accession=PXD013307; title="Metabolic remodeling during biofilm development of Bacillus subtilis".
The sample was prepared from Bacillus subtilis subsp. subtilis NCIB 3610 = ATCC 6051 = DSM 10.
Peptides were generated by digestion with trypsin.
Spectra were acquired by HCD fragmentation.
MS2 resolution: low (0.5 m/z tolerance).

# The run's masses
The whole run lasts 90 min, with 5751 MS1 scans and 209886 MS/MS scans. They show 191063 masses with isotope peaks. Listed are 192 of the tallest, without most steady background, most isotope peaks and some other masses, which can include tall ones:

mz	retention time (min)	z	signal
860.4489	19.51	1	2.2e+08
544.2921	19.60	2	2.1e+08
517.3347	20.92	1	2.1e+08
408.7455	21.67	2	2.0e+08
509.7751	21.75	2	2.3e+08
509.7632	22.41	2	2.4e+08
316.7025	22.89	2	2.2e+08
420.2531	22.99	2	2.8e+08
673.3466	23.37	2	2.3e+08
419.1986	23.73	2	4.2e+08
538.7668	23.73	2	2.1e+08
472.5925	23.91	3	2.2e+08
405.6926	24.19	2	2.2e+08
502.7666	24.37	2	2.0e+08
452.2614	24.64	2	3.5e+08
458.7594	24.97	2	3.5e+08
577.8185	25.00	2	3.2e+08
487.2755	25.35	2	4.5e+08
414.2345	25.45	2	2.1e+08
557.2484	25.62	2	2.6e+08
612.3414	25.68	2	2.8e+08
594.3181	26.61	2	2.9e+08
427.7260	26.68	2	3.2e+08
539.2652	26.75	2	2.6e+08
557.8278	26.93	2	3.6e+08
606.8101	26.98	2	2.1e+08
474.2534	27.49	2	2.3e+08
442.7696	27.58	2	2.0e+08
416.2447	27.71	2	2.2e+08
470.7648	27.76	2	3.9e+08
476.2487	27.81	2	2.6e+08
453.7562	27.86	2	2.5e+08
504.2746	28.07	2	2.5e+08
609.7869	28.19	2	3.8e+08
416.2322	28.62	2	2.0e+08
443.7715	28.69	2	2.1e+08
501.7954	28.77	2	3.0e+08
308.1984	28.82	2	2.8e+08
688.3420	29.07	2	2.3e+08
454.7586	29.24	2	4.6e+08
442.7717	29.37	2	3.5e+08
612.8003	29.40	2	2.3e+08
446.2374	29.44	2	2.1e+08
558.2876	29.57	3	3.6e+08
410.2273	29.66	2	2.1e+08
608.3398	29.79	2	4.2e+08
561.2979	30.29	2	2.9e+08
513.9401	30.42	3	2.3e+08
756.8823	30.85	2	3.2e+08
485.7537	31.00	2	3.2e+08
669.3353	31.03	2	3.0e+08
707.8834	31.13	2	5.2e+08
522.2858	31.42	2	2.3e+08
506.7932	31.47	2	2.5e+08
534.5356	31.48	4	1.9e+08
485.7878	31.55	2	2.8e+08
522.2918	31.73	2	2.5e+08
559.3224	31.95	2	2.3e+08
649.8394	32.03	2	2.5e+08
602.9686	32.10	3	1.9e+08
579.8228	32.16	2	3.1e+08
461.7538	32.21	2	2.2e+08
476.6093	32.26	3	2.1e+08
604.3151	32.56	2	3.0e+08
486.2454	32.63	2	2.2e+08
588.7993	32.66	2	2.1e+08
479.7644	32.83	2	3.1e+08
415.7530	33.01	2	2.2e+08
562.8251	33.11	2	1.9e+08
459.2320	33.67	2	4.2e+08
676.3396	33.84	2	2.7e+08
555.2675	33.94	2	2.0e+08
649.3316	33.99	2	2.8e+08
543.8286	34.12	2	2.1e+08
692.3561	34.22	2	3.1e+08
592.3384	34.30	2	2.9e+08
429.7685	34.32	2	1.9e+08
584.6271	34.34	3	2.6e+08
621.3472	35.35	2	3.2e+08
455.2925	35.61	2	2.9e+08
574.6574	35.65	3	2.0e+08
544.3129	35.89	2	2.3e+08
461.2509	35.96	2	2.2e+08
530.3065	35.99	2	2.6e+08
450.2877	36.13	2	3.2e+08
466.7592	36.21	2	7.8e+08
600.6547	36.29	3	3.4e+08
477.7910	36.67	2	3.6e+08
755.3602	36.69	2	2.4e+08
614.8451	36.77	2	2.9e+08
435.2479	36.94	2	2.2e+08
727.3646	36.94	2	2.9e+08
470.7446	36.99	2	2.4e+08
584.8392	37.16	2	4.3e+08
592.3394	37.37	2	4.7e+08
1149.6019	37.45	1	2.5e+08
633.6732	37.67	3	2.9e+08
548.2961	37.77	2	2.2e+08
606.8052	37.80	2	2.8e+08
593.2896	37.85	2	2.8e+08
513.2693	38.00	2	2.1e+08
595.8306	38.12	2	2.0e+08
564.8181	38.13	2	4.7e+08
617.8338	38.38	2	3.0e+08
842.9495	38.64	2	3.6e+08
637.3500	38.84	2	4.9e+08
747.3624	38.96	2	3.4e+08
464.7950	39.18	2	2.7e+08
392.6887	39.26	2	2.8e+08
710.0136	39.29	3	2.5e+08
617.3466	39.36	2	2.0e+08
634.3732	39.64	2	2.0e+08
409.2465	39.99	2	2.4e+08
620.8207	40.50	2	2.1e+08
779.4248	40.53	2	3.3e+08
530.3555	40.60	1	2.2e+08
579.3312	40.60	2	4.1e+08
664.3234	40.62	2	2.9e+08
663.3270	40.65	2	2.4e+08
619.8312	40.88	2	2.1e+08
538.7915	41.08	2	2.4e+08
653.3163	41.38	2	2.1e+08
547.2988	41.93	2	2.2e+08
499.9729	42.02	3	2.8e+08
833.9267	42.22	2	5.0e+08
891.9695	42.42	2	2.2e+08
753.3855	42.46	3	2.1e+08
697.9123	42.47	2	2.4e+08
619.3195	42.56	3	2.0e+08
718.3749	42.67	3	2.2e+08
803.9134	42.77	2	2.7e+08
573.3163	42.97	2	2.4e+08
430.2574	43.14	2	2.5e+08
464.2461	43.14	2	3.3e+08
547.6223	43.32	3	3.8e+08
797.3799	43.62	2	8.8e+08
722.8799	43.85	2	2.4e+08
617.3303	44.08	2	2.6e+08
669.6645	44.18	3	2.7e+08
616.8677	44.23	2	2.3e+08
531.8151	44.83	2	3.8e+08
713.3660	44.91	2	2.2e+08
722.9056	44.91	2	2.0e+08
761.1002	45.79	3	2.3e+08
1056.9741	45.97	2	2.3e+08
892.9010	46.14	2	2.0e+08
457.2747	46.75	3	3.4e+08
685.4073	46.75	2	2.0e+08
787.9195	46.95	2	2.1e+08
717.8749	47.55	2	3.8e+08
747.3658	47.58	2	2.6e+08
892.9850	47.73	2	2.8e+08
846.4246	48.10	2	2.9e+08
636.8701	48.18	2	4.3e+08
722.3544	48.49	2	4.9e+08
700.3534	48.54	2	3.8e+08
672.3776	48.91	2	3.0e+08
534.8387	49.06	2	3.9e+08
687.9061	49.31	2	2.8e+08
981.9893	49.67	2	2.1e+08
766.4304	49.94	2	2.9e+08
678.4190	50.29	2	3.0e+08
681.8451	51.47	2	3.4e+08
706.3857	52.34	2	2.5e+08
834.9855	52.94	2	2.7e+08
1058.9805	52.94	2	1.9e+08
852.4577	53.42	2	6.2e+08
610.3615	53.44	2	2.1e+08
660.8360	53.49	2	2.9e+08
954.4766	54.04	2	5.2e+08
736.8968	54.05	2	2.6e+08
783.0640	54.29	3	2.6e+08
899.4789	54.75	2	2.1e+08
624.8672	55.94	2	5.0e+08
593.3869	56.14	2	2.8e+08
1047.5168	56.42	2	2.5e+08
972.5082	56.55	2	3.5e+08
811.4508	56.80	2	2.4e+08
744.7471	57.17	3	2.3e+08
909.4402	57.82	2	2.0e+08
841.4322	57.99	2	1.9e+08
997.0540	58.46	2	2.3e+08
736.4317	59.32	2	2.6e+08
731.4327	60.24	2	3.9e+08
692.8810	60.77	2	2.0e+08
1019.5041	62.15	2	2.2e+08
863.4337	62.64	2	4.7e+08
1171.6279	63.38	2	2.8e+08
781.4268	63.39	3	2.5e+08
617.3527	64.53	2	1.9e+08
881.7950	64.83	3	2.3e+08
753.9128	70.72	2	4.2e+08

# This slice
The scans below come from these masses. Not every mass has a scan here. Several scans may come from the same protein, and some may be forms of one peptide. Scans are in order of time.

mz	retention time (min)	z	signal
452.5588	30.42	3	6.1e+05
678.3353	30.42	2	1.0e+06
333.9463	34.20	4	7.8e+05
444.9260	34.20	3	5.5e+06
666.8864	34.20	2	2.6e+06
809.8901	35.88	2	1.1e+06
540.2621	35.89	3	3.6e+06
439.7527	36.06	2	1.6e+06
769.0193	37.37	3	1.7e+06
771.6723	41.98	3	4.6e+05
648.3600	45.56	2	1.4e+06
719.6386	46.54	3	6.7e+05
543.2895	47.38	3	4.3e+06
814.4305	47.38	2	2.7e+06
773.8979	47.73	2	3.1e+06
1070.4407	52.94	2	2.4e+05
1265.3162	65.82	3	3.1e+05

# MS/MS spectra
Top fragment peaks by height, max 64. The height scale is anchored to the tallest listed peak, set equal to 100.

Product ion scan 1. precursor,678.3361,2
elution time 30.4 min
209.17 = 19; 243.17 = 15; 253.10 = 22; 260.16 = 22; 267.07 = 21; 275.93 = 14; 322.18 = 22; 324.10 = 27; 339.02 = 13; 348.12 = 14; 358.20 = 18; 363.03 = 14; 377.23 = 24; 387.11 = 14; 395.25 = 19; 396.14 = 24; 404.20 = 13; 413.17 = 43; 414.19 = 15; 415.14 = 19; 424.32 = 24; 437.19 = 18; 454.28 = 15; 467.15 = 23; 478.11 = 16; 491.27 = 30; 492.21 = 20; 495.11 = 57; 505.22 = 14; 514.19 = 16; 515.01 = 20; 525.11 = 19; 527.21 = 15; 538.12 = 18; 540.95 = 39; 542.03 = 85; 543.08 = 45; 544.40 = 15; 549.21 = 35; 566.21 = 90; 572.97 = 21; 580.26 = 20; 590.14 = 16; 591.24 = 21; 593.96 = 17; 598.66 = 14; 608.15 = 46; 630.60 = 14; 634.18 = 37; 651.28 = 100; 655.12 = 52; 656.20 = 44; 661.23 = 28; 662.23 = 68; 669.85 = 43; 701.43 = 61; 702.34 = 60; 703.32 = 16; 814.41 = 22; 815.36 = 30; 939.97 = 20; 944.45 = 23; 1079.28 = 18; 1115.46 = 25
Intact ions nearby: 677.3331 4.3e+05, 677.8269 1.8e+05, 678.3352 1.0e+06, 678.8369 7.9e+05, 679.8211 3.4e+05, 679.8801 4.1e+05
Candidates:
1) C[Carbamidomethyl]DHELPISGSIK	99%
Source protein: Probable D-serine dehydratase (dsdA, P54555)
Fragment assignments:
- 243.17: y2-NH3
- 260.16: y2
- 275.93: b2
- 395.25: b3-H2O
- 404.20: y4
- 413.17: b3
- 414.19: b3 isotope
- 491.27: y5
- 514.19: a4
- 540.95: y10(2+)
- 542.03: b4
- 655.12: b5
- 701.43: y7
- 814.41: y8

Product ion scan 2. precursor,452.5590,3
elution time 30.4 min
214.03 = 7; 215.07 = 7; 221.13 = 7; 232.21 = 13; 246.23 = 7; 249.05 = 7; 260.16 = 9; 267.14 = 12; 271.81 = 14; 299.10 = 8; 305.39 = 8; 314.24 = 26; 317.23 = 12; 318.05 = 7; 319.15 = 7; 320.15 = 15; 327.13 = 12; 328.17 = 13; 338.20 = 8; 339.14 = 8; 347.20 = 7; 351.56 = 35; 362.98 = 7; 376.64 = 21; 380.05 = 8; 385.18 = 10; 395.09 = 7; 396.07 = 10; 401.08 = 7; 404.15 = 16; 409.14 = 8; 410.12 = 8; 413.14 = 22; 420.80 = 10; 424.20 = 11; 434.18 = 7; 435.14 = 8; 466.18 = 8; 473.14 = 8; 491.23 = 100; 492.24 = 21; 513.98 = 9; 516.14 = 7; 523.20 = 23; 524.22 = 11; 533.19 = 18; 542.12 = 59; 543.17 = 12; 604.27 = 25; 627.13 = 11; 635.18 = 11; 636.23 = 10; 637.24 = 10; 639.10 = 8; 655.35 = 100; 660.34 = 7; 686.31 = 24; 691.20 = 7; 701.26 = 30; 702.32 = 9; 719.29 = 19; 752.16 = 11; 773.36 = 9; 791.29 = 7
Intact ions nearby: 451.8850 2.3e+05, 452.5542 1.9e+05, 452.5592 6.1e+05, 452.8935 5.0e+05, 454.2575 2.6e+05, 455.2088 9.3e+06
The same neutral mass as scan 1, in a different charge state and at about the same time. Recurring here: scan 1's b3, b4, b5, y2, y4, y5 and y7.
Candidates:
1) C[Carbamidomethyl]DHELPISGSIK	99%
Source protein: Probable D-serine dehydratase (dsdA, P54555)
Fragment assignments:
- 246.23: y5(2+)
- 260.16: y2
- 271.81: b4(2+)
- 328.17: b5(2+)
- 347.20: y3
- 351.56: y7(2+)
- 376.64: b6(2+)
- 385.18: a3
- 395.09: b3-H2O
- 404.15: y4
- 413.14: b3
- 491.23: y5
- 492.24: y5 isotope
- 542.12: b4
- 543.17: b4 isotope
- 604.27: y6
- 637.24: b5-H2O
- 655.35: b5
- 701.26: y7
- 702.32: y7 isotope
- 752.16: b6

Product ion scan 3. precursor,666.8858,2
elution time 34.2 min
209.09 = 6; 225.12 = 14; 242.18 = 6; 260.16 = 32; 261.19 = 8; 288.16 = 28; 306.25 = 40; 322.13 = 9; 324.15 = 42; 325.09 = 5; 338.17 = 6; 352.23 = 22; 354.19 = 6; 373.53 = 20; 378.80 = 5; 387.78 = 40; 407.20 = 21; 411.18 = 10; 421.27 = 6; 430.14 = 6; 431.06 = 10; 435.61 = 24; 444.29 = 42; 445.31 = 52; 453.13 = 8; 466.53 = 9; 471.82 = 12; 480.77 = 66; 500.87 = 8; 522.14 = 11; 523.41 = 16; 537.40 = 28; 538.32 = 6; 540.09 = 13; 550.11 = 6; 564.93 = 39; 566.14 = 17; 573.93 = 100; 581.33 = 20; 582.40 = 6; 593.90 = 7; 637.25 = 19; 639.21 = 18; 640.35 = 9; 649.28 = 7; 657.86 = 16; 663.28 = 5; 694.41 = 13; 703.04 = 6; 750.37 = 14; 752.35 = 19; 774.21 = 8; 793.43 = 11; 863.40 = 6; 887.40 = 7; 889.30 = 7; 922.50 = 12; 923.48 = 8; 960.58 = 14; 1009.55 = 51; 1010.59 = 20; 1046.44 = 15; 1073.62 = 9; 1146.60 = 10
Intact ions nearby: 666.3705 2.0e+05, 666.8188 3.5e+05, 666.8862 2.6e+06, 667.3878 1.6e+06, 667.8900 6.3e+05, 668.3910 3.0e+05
Candidates:
1) SVHSEVLHALLK	99%
Source protein: Probable D-serine dehydratase (dsdA, P54555)
Fragment assignments:
- 242.18: y2-H2O
- 260.16: y2
- 306.25: b3-H2O
- 324.15: b3
- 411.18: b4
- 444.29: y4
- 445.31: b8(2+)
- 480.77: b9(2+)
- 522.14: b5-H2O
- 537.40: b10(2+)
- 540.09: b5
- 564.93: y10-H2O(2+)
- 573.93: y10(2+)
- 581.33: y5
- 582.40: y5 isotope
- 593.90: b11(2+)
- 639.21: b6
- 640.35: b6 isotope
- 657.86: precursor-H2O(2+)
- 694.41: y6
- 752.35: b7
- 793.43: y7
- 889.30: b8
- 922.50: y8
- 923.48: y8 isotope
- 960.58: b9
- 1009.55: y9
- 1010.59: y9 isotope
- 1073.62: b10
- 1146.60: y10

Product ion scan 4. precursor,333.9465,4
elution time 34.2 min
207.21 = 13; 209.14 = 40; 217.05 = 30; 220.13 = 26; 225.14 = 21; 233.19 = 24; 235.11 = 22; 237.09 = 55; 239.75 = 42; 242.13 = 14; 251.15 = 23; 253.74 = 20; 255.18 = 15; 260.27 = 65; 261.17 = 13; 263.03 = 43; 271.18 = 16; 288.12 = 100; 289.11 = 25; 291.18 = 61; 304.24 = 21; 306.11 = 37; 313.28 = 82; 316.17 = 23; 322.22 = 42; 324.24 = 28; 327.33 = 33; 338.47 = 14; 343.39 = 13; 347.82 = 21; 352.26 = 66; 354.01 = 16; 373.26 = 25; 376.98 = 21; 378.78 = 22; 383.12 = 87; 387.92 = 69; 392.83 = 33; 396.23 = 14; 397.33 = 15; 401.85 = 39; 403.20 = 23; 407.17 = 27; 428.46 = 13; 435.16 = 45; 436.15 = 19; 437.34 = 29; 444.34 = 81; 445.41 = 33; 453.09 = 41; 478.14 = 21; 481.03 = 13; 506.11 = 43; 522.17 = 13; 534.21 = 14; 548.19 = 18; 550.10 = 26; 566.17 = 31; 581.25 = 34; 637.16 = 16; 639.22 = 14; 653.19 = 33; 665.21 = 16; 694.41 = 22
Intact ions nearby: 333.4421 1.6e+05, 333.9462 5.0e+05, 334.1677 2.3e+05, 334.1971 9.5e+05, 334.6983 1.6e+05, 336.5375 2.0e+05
Same neutral mass as scan 3, at another charge and at about the same time. Recurring here: scan 3's b3, b6, b9(2+), y2, y4, y5 and y6.
Candidates:
1) SVHSEVLHALLK	99%
Source protein: Probable D-serine dehydratase (dsdA, P54555)
Fragment assignments:
- 260.27: y2
- 324.24: b3
- 347.82: y6(2+)
- 373.26: y3
- 376.98: b7(2+)
- 397.33: y7(2+)
- 444.34: y4
- 481.03: b9(2+)
- 581.25: y5
- 639.22: b6
- 694.41: y6

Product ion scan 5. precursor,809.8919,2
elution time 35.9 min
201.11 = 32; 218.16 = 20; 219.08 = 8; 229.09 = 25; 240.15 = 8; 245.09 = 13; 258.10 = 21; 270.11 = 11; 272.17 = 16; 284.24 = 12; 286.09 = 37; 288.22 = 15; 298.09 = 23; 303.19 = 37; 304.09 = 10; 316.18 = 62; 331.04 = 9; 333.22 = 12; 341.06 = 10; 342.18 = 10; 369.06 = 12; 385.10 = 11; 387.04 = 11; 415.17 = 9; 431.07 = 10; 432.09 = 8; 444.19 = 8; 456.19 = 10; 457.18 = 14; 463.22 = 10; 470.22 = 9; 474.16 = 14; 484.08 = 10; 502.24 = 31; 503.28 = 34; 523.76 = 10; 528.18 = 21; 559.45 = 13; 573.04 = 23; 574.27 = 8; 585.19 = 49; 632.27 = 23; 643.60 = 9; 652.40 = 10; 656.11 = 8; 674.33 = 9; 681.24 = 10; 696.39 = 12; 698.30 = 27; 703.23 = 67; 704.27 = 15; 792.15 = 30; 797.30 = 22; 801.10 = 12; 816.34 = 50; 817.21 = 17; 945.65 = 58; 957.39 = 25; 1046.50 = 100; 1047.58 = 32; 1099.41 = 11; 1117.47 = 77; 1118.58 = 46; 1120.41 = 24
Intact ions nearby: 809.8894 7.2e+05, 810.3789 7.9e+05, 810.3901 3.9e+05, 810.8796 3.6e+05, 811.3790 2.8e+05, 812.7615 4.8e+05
Candidates:
1) ADEWATEIAEAEKR	99%
Source protein: Probable D-serine dehydratase (dsdA, P54555)
Fragment assignments:
- 288.22: a3
- 298.09: b3-H2O
- 303.19: y2
- 316.18: b3
- 415.17: y3-NH3
- 474.16: a4
- 484.08: b4-H2O
- 502.24: b4
- 503.28: y4
- 523.76: y9(2+)
- 559.45: y10(2+)
- 573.04: b5
- 632.27: y5
- 652.40: y11(2+)
- 656.11: b6-H2O
- 674.33: b6
- 703.23: y6
- 704.27: y6 isotope
- 801.10: precursor-H2O(2+)
- 816.34: y7
- 817.21: y7 isotope
- 945.65: y8
- 1046.50: y9
- 1047.58: y9 isotope
- 1117.47: y10
- 1118.58: y10 isotope

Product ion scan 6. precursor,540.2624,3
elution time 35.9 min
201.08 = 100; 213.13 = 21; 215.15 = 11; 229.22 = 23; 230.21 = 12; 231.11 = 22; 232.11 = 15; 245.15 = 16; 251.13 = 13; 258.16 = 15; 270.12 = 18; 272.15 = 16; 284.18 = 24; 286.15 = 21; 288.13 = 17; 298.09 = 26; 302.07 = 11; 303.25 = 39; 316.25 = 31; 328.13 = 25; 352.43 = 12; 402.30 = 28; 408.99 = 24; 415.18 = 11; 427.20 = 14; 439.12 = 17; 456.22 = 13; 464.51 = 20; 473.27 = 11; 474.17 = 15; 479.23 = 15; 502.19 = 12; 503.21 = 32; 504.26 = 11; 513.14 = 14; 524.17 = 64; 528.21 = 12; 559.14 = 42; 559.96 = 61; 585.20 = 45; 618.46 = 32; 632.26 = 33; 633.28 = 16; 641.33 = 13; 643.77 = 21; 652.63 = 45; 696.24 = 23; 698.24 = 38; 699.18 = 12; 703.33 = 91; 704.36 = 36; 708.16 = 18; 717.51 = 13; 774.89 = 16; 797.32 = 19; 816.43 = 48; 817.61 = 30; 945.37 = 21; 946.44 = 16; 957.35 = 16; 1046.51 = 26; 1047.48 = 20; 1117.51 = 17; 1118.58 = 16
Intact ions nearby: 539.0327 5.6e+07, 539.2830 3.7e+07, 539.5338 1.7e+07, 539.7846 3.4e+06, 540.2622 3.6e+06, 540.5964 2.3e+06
The same neutral mass as scan 5, in a different charge state and at about the same time. The peaks in common include scan 5's y5, y6, y7, y8, y9, y9(2+), y10 and y11(2+).
Candidates:
1) ADEWATEIAEAEKR	99%
Source protein: Probable D-serine dehydratase (dsdA, P54555)
Fragment assignments:
- 286.15: y2-NH3
- 288.13: a3
- 298.09: b3-H2O
- 303.25: y2
- 316.25: b3 or y8(3+)
- 352.43: y6(2+)
- 402.30: b7(2+)
- 408.99: y7(2+)
- 415.18: y3-NH3
- 473.27: y8(2+)
- 474.17: a4
- 502.19: b4
- 503.21: y4
- 504.26: y4 isotope
- 524.17: y9(2+)
- 559.14: y10(2+) or b10(2+)
- 585.20: b11-H2O(2+)
- 632.26: y5
- 633.28: y5 isotope
- 652.63: y11(2+)
- 703.33: y6
- 704.36: y6 isotope
- 816.43: y7
- 817.61: y7 isotope
- 945.37: y8
- 1046.51: y9
- 1047.48: y9 isotope
- 1117.51: y10

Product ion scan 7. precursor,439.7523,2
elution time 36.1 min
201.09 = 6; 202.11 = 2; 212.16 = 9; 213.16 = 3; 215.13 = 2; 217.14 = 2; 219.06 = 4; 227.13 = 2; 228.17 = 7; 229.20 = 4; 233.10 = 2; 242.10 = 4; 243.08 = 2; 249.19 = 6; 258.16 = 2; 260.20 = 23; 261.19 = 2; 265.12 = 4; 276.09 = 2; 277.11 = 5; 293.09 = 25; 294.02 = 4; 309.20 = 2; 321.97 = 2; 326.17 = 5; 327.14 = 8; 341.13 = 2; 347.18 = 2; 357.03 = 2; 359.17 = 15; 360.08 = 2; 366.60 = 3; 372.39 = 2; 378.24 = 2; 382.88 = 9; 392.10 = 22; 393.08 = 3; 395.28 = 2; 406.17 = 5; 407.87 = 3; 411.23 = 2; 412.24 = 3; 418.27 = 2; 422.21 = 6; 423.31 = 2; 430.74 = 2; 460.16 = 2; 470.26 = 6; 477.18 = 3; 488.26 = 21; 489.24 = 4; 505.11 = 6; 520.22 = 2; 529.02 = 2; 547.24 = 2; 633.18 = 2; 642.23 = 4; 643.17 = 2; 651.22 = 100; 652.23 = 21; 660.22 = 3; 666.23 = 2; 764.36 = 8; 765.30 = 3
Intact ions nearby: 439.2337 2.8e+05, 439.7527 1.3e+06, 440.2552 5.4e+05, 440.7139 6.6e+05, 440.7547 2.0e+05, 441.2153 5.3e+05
Candidates:
1) GGIYEVLK	99%
Source protein: Probable D-serine dehydratase (dsdA, P54555)
Fragment assignments:
- 228.17: b3
- 242.10: y2-H2O
- 260.20: y2
- 359.17: y3
- 360.08: y3 isotope
- 382.88: y6(2+)
- 470.26: y4-H2O
- 488.26: y4
- 489.24: y4 isotope
- 520.22: b5
- 651.22: y5
- 652.23: y5 isotope
- 764.36: y6
- 765.30: y6 isotope

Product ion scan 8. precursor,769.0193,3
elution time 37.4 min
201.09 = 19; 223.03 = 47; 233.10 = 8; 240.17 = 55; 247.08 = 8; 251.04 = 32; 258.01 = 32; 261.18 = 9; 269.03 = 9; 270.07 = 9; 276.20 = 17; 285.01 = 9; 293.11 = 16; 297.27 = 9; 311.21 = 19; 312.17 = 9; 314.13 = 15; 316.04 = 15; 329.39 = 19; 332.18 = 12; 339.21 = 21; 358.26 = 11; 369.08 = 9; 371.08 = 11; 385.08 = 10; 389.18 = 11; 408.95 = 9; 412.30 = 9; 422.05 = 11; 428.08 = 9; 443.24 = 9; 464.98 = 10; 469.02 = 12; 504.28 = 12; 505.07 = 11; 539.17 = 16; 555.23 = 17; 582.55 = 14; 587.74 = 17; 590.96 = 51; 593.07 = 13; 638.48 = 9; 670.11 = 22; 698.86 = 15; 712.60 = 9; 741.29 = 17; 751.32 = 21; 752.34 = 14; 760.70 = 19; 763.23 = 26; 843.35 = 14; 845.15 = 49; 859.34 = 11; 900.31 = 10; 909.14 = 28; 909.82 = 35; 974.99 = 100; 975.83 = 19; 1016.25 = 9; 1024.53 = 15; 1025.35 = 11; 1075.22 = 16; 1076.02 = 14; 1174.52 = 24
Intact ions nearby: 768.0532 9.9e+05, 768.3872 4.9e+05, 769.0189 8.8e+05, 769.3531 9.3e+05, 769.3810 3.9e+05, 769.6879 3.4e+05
Candidates:
1) GVTVMEYETDYSEAVNEGRR	90%
Source protein: Probable D-serine dehydratase (dsdA, P54555)
Fragment assignments:
- 240.17: b3-H2O
- 258.01: b3
- 314.13: y2-NH3
- 371.08: y3-NH3
- 590.96: y10(2+)
- 698.86: y12(2+)
- 845.15: y14(2+)
- 909.82: y15(2+)
- 974.99: y16(2+)
- 1024.53: y17(2+)
- 1075.22: y18(2+)

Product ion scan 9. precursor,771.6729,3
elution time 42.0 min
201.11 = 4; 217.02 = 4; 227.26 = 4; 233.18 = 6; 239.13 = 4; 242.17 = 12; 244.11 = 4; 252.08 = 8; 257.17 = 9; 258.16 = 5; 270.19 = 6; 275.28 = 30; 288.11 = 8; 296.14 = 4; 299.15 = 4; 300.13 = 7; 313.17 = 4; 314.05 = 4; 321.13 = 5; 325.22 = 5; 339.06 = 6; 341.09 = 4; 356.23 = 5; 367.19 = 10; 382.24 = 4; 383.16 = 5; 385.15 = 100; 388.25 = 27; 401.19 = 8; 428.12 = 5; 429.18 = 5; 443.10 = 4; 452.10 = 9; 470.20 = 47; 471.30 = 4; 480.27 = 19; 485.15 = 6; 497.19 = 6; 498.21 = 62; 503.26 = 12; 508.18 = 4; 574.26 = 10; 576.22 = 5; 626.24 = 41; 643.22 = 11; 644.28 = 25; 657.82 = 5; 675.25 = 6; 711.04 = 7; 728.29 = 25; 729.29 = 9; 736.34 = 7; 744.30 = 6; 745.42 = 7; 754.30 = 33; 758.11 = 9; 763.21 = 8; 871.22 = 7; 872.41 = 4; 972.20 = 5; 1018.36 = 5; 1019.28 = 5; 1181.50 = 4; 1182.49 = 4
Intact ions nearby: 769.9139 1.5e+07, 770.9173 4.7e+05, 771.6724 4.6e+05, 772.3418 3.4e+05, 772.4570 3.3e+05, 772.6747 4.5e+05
Candidates:
1) RQAEQDPFC[Carbamidomethyl]YFIDDEHSR	99%
Source protein: Probable D-serine dehydratase (dsdA, P54555)
Fragment assignments:
- 244.11: y2-H2O
- 257.17: a2
- 356.23: b3
- 382.24: y3-NH3
- 485.15: b4
- 626.24: y5-NH3
- 643.22: y5
- 728.29: b6
- 729.29: b6 isotope
- 758.11: y6
- 871.22: y7
- 872.41: y7 isotope
- 1018.36: y8
- 1181.50: y9

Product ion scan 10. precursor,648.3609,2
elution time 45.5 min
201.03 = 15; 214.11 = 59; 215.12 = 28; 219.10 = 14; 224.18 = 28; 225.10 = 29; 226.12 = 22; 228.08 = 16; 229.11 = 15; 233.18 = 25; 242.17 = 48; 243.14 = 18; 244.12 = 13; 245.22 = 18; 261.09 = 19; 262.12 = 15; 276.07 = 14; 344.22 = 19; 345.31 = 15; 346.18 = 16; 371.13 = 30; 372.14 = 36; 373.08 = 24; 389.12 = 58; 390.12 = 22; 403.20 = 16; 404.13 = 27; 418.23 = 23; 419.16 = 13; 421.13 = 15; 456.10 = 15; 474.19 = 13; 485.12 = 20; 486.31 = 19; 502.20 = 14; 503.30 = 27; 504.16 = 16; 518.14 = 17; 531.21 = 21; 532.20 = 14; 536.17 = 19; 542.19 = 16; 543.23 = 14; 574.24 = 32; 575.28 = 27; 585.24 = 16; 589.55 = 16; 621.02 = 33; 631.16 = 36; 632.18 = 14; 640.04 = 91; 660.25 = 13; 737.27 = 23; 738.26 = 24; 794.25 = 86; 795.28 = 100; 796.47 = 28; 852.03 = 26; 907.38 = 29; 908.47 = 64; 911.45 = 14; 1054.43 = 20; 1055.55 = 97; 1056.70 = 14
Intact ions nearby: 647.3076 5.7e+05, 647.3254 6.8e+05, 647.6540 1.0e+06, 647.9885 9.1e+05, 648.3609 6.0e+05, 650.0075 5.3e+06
Candidates:
1) QLFLGYAVAASR	99%
Source protein: Probable D-serine dehydratase (dsdA, P54555)
Fragment assignments:
- 214.11: a2
- 225.10: b2-NH3
- 242.17: b2
- 371.13: b3-H2O
- 372.14: b3-NH3
- 389.12: b3
- 404.13: y4
- 474.19: a4
- 485.12: b4-NH3 or y5-H2O
- 502.20: b4
- 503.30: y5
- 531.21: a5
- 542.19: b5-NH3
- 574.24: y6
- 737.27: y7
- 794.25: y8
- 907.38: y9
- 1054.43: y10

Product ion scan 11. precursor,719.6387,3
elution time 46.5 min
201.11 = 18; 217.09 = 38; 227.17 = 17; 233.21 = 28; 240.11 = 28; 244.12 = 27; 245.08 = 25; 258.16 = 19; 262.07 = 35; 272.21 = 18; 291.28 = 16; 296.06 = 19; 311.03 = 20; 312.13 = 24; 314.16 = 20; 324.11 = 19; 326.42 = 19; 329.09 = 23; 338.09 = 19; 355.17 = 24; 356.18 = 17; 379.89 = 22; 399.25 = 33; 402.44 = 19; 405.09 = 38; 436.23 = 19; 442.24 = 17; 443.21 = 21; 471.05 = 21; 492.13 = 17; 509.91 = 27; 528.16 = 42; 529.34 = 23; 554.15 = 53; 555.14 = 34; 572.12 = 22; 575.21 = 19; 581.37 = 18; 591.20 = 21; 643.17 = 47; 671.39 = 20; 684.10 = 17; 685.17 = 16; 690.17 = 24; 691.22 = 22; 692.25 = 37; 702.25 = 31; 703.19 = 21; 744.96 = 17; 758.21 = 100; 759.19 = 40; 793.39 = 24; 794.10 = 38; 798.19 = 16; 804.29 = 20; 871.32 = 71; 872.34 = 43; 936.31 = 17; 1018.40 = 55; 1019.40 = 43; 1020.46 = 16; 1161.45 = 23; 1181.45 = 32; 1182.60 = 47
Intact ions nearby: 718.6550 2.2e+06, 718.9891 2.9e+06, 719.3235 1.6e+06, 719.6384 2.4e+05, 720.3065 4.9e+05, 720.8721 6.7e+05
Compared with scan 9, the neutral mass is about 156.10 Da lighter. The peaks in common include scan 9's y5, y6, y7, y8 and y9. Moved by the same mass: scan 9's b4 to 329.09 (b3 here), b6 to 572.12 (b5 here).
Candidates:
1) QAEQDPFC[Carbamidomethyl]YFIDDEHSR	99%
Source protein: Probable D-serine dehydratase (dsdA, P54555)
Fragment assignments:
- 262.07: y2
- 311.03: b3-H2O
- 329.09: b3
- 399.25: y3
- 436.23: y7(2+)
- 509.91: y8(2+)
- 528.16: y4
- 554.15: b5-H2O
- 572.12: b5
- 591.20: y9(2+)
- 643.17: y5
- 671.39: y10(2+)
- 744.96: y11(2+)
- 758.21: y6
- 759.19: y6 isotope
- 793.39: y12(2+)
- 798.19: b7-H2O
- 871.32: y7
- 872.34: y7 isotope
- 1018.40: y8
- 1019.40: y8 isotope
- 1181.45: y9

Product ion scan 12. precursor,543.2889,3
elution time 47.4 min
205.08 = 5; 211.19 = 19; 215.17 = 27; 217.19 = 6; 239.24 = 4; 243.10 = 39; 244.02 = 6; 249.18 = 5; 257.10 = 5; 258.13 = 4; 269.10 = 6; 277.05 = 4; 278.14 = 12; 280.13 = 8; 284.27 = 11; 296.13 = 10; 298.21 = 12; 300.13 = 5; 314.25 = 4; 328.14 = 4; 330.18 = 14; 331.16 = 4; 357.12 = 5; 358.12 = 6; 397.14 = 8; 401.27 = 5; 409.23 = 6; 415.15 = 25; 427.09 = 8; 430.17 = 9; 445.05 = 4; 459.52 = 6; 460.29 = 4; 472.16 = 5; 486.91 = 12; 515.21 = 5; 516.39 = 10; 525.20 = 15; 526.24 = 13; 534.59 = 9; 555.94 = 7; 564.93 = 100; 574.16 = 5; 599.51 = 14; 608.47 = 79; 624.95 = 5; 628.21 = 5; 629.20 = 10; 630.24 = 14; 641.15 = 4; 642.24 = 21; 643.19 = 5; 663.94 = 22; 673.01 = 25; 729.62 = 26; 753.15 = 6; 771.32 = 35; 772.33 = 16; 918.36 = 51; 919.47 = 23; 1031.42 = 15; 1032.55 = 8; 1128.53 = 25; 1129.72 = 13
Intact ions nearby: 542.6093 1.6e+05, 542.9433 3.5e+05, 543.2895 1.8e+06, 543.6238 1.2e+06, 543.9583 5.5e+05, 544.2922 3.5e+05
Candidates:
1) GIIESPLFEVQHMK	99%
Source protein: Probable D-serine dehydratase (dsdA, P54555)
Fragment assignments:
- 278.14: y2
- 284.27: b3
- 397.14: y3-H2O
- 415.15: y3
- 486.91: y12(3+)
- 516.39: y8(2+)
- 525.20: y4-H2O
- 564.93: y9(2+)
- 608.47: y10(2+)
- 642.24: y5
- 643.19: y5 isotope
- 663.94: y11-H2O(2+)
- 673.01: y11(2+)
- 729.62: y12(2+)
- 771.32: y6
- 772.33: y6 isotope
- 918.36: y7
- 919.47: y7 isotope
- 1031.42: y8
- 1032.55: y8 isotope
- 1128.53: y9
- 1129.72: y9 isotope

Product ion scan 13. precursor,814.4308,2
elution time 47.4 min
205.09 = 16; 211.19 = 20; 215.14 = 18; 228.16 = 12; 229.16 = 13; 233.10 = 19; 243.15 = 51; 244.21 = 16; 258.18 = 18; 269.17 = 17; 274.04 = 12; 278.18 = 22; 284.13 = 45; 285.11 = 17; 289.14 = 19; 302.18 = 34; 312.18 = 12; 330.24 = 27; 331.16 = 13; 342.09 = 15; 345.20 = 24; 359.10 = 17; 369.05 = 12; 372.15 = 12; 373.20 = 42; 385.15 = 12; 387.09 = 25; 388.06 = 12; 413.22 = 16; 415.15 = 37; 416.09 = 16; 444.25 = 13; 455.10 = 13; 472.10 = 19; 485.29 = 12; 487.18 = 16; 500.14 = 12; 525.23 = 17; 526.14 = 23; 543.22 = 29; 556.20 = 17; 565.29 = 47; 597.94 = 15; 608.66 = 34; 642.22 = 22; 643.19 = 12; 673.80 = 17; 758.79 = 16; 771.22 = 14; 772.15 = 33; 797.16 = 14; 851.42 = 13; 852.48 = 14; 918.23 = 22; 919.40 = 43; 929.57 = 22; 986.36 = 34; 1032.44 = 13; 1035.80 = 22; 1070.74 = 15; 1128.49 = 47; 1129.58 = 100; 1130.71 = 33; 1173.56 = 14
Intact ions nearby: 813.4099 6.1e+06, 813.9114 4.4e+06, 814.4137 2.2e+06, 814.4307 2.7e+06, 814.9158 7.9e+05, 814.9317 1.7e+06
The same neutral mass as scan 12, at another charge and at about the same time. Shared peaks include that scan's b3, y2, y3, y5, y6, y9, y9(2+) and y10(2+).
Candidates:
1) GIIESPLFEVQHMK	99%
Source protein: Probable D-serine dehydratase (dsdA, P54555)
Fragment assignments:
- 278.18: y2
- 284.13: b3
- 385.15: a4
- 413.22: b4
- 415.15: y3
- 500.14: b5
- 525.23: y4-H2O
- 526.14: y4-NH3
- 543.22: y4
- 565.29: y9(2+)
- 608.66: y10(2+)
- 642.22: y5
- 643.19: y5 isotope
- 771.22: y6
- 986.36: b9
- 1128.49: y9

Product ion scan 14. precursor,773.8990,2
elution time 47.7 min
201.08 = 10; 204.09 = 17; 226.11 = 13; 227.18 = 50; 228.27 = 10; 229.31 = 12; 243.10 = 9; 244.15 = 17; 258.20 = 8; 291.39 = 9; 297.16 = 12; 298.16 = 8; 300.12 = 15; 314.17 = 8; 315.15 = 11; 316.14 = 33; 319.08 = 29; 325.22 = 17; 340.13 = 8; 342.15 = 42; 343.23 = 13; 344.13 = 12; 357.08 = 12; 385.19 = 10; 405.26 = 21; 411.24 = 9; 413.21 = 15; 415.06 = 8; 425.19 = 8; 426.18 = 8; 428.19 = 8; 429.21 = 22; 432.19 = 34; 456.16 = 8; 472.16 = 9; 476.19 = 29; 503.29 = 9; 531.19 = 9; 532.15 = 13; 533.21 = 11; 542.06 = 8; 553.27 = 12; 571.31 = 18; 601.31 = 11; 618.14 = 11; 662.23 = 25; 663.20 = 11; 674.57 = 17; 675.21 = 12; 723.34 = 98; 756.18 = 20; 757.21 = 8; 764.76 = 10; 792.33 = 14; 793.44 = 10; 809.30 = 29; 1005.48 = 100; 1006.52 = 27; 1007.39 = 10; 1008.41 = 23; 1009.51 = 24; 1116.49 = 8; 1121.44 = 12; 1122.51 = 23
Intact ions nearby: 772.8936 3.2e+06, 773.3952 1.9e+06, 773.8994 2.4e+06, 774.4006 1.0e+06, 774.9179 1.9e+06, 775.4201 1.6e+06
Candidates:
1) LIDAEPVFWANSGK	99%
Source protein: Probable D-serine dehydratase (dsdA, P54555)
Fragment assignments:
- 204.09: y2
- 227.18: b2
- 314.17: a3
- 342.15: b3
- 385.19: a4
- 405.26: y4 or y7(2+)
- 413.21: b4
- 476.19: y5
- 503.29: y9(2+)
- 662.23: y6
- 663.20: y6 isotope
- 764.76: precursor-H2O(2+)
- 792.33: y7-NH3
- 809.30: y7
- 1005.48: y9
- 1006.52: y9 isotope
- 1116.49: y10-H2O

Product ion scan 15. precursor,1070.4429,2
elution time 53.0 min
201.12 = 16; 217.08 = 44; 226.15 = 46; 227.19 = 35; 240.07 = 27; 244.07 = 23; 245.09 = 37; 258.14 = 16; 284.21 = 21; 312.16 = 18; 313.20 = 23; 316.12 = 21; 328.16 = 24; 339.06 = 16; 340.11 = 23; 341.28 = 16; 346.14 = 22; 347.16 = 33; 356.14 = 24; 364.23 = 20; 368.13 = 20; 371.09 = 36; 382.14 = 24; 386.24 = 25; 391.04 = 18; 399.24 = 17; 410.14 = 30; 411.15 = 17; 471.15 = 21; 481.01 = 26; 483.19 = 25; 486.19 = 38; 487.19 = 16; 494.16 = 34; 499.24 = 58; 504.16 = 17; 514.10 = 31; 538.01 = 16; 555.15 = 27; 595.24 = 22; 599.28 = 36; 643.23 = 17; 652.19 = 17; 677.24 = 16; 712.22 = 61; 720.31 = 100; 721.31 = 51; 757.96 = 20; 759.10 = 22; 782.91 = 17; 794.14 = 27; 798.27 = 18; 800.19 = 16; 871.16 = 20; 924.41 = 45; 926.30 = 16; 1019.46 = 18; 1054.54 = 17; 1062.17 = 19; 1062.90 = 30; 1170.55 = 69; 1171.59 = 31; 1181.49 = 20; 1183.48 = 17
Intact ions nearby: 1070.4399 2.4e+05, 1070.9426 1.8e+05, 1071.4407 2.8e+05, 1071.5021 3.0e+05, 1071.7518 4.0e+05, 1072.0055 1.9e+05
Compared with scan 11, the neutral mass is about 17.02 Da lighter. Shared peaks include scan 11's y3, y5, y7 and y9. Shifted by that mass: that scan's b3 to 312.16, b5 to 555.15.
Candidates:
1) [Gln->pyro-Glu]-QAEQDPFC[Carbamidomethyl]YFIDDEHSR	90%
Source protein: Probable D-serine dehydratase (dsdA, P54555)
Fragment assignments:
- 244.07: y2-H2O
- 284.21: a3
- 312.16: b3
- 382.14: y3-NH3
- 399.24: y3
- 555.15: b5
- 643.23: y5
- 652.19: b6
- 871.16: y7
- 1181.49: y9

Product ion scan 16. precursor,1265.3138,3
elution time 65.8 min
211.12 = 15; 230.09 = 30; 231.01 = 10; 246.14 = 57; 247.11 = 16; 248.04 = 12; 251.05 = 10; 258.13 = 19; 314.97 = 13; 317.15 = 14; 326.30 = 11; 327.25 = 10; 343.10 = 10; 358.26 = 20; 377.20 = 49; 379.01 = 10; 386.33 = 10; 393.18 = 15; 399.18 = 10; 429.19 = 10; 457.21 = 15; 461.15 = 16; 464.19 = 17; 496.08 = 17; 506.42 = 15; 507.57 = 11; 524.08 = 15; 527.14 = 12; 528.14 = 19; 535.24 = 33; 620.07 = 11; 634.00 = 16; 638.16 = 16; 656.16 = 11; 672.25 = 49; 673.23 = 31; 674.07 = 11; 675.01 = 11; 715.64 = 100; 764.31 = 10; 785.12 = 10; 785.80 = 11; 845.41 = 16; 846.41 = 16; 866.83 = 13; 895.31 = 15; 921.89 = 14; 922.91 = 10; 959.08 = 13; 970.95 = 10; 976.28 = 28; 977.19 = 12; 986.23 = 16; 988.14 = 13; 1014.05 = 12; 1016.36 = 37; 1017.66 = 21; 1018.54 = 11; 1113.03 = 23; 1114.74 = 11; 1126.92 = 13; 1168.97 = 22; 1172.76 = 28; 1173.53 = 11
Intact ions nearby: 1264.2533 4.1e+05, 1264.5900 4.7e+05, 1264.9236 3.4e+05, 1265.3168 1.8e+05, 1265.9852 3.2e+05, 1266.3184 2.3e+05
Candidates:
1) TQLDC[Carbamidomethyl]MNIKPSLETPLFVYLPC[Carbamidomethyl]GVGGGPGGVAFGLK isolated at M+1	80%
2) TQLDC[Carbamidomethyl]MN[Deamidated]IKPSLETPLFVYLPC[Carbamidomethyl]GVGGGPGGVAFGLK	5%
The 1 Da shift has two readings: isotope or deamidation.
Source protein: Probable D-serine dehydratase (dsdA, P54555)
Fragment assignments, taking the likeliest candidate:
- 230.09: b2
- 317.15: y3
- 343.10: b3
- 464.19: y4
- 535.24: y5
- 715.64: y16(2+)
- 845.41: y9
- 976.28: b8 or y20(2+)
- 1016.36: y12
- 1172.76: y14

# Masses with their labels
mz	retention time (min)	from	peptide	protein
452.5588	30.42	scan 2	C[Carbamidomethyl]DHELPISGSIK	dsdA
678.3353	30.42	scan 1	C[Carbamidomethyl]DHELPISGSIK	dsdA
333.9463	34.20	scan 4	SVHSEVLHALLK	dsdA
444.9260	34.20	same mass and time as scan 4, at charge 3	SVHSEVLHALLK	dsdA
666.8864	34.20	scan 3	SVHSEVLHALLK	dsdA
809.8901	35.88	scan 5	ADEWATEIAEAEKR	dsdA
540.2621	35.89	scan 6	ADEWATEIAEAEKR	dsdA
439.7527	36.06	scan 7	GGIYEVLK	dsdA
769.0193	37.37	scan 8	GVTVMEYETDYSEAVNEGRR	dsdA
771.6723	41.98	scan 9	RQAEQDPFC[Carbamidomethyl]YFIDDEHSR	dsdA
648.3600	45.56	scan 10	QLFLGYAVAASR	dsdA
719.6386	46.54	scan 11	QAEQDPFC[Carbamidomethyl]YFIDDEHSR	dsdA
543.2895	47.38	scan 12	GIIESPLFEVQHMK	dsdA
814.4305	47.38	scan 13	GIIESPLFEVQHMK	dsdA
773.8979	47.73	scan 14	LIDAEPVFWANSGK	dsdA
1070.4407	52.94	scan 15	[Gln->pyro-Glu]-QAEQDPFC[Carbamidomethyl]YFIDDEHSR	dsdA
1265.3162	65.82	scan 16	TQLDC[Carbamidomethyl]MNIKPSLETPLFVYLPC[Carbamidomethyl]GVGGGPGGVAFGLK isolated at M+1 (uncertain)	dsdA

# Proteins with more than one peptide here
- Scans 1, 2, 3, 4, 5, 6, 7, 8, 9, 10, 11, 12, 13, 14, 15 and 16: 11 peptides of Probable D-serine dehydratase (dsdA, P54555). These scans cover residues 2-13, 20-33, 41-54, 74-87, 106-117, 120-127, 205-253 and 256-291 of its 448 residues.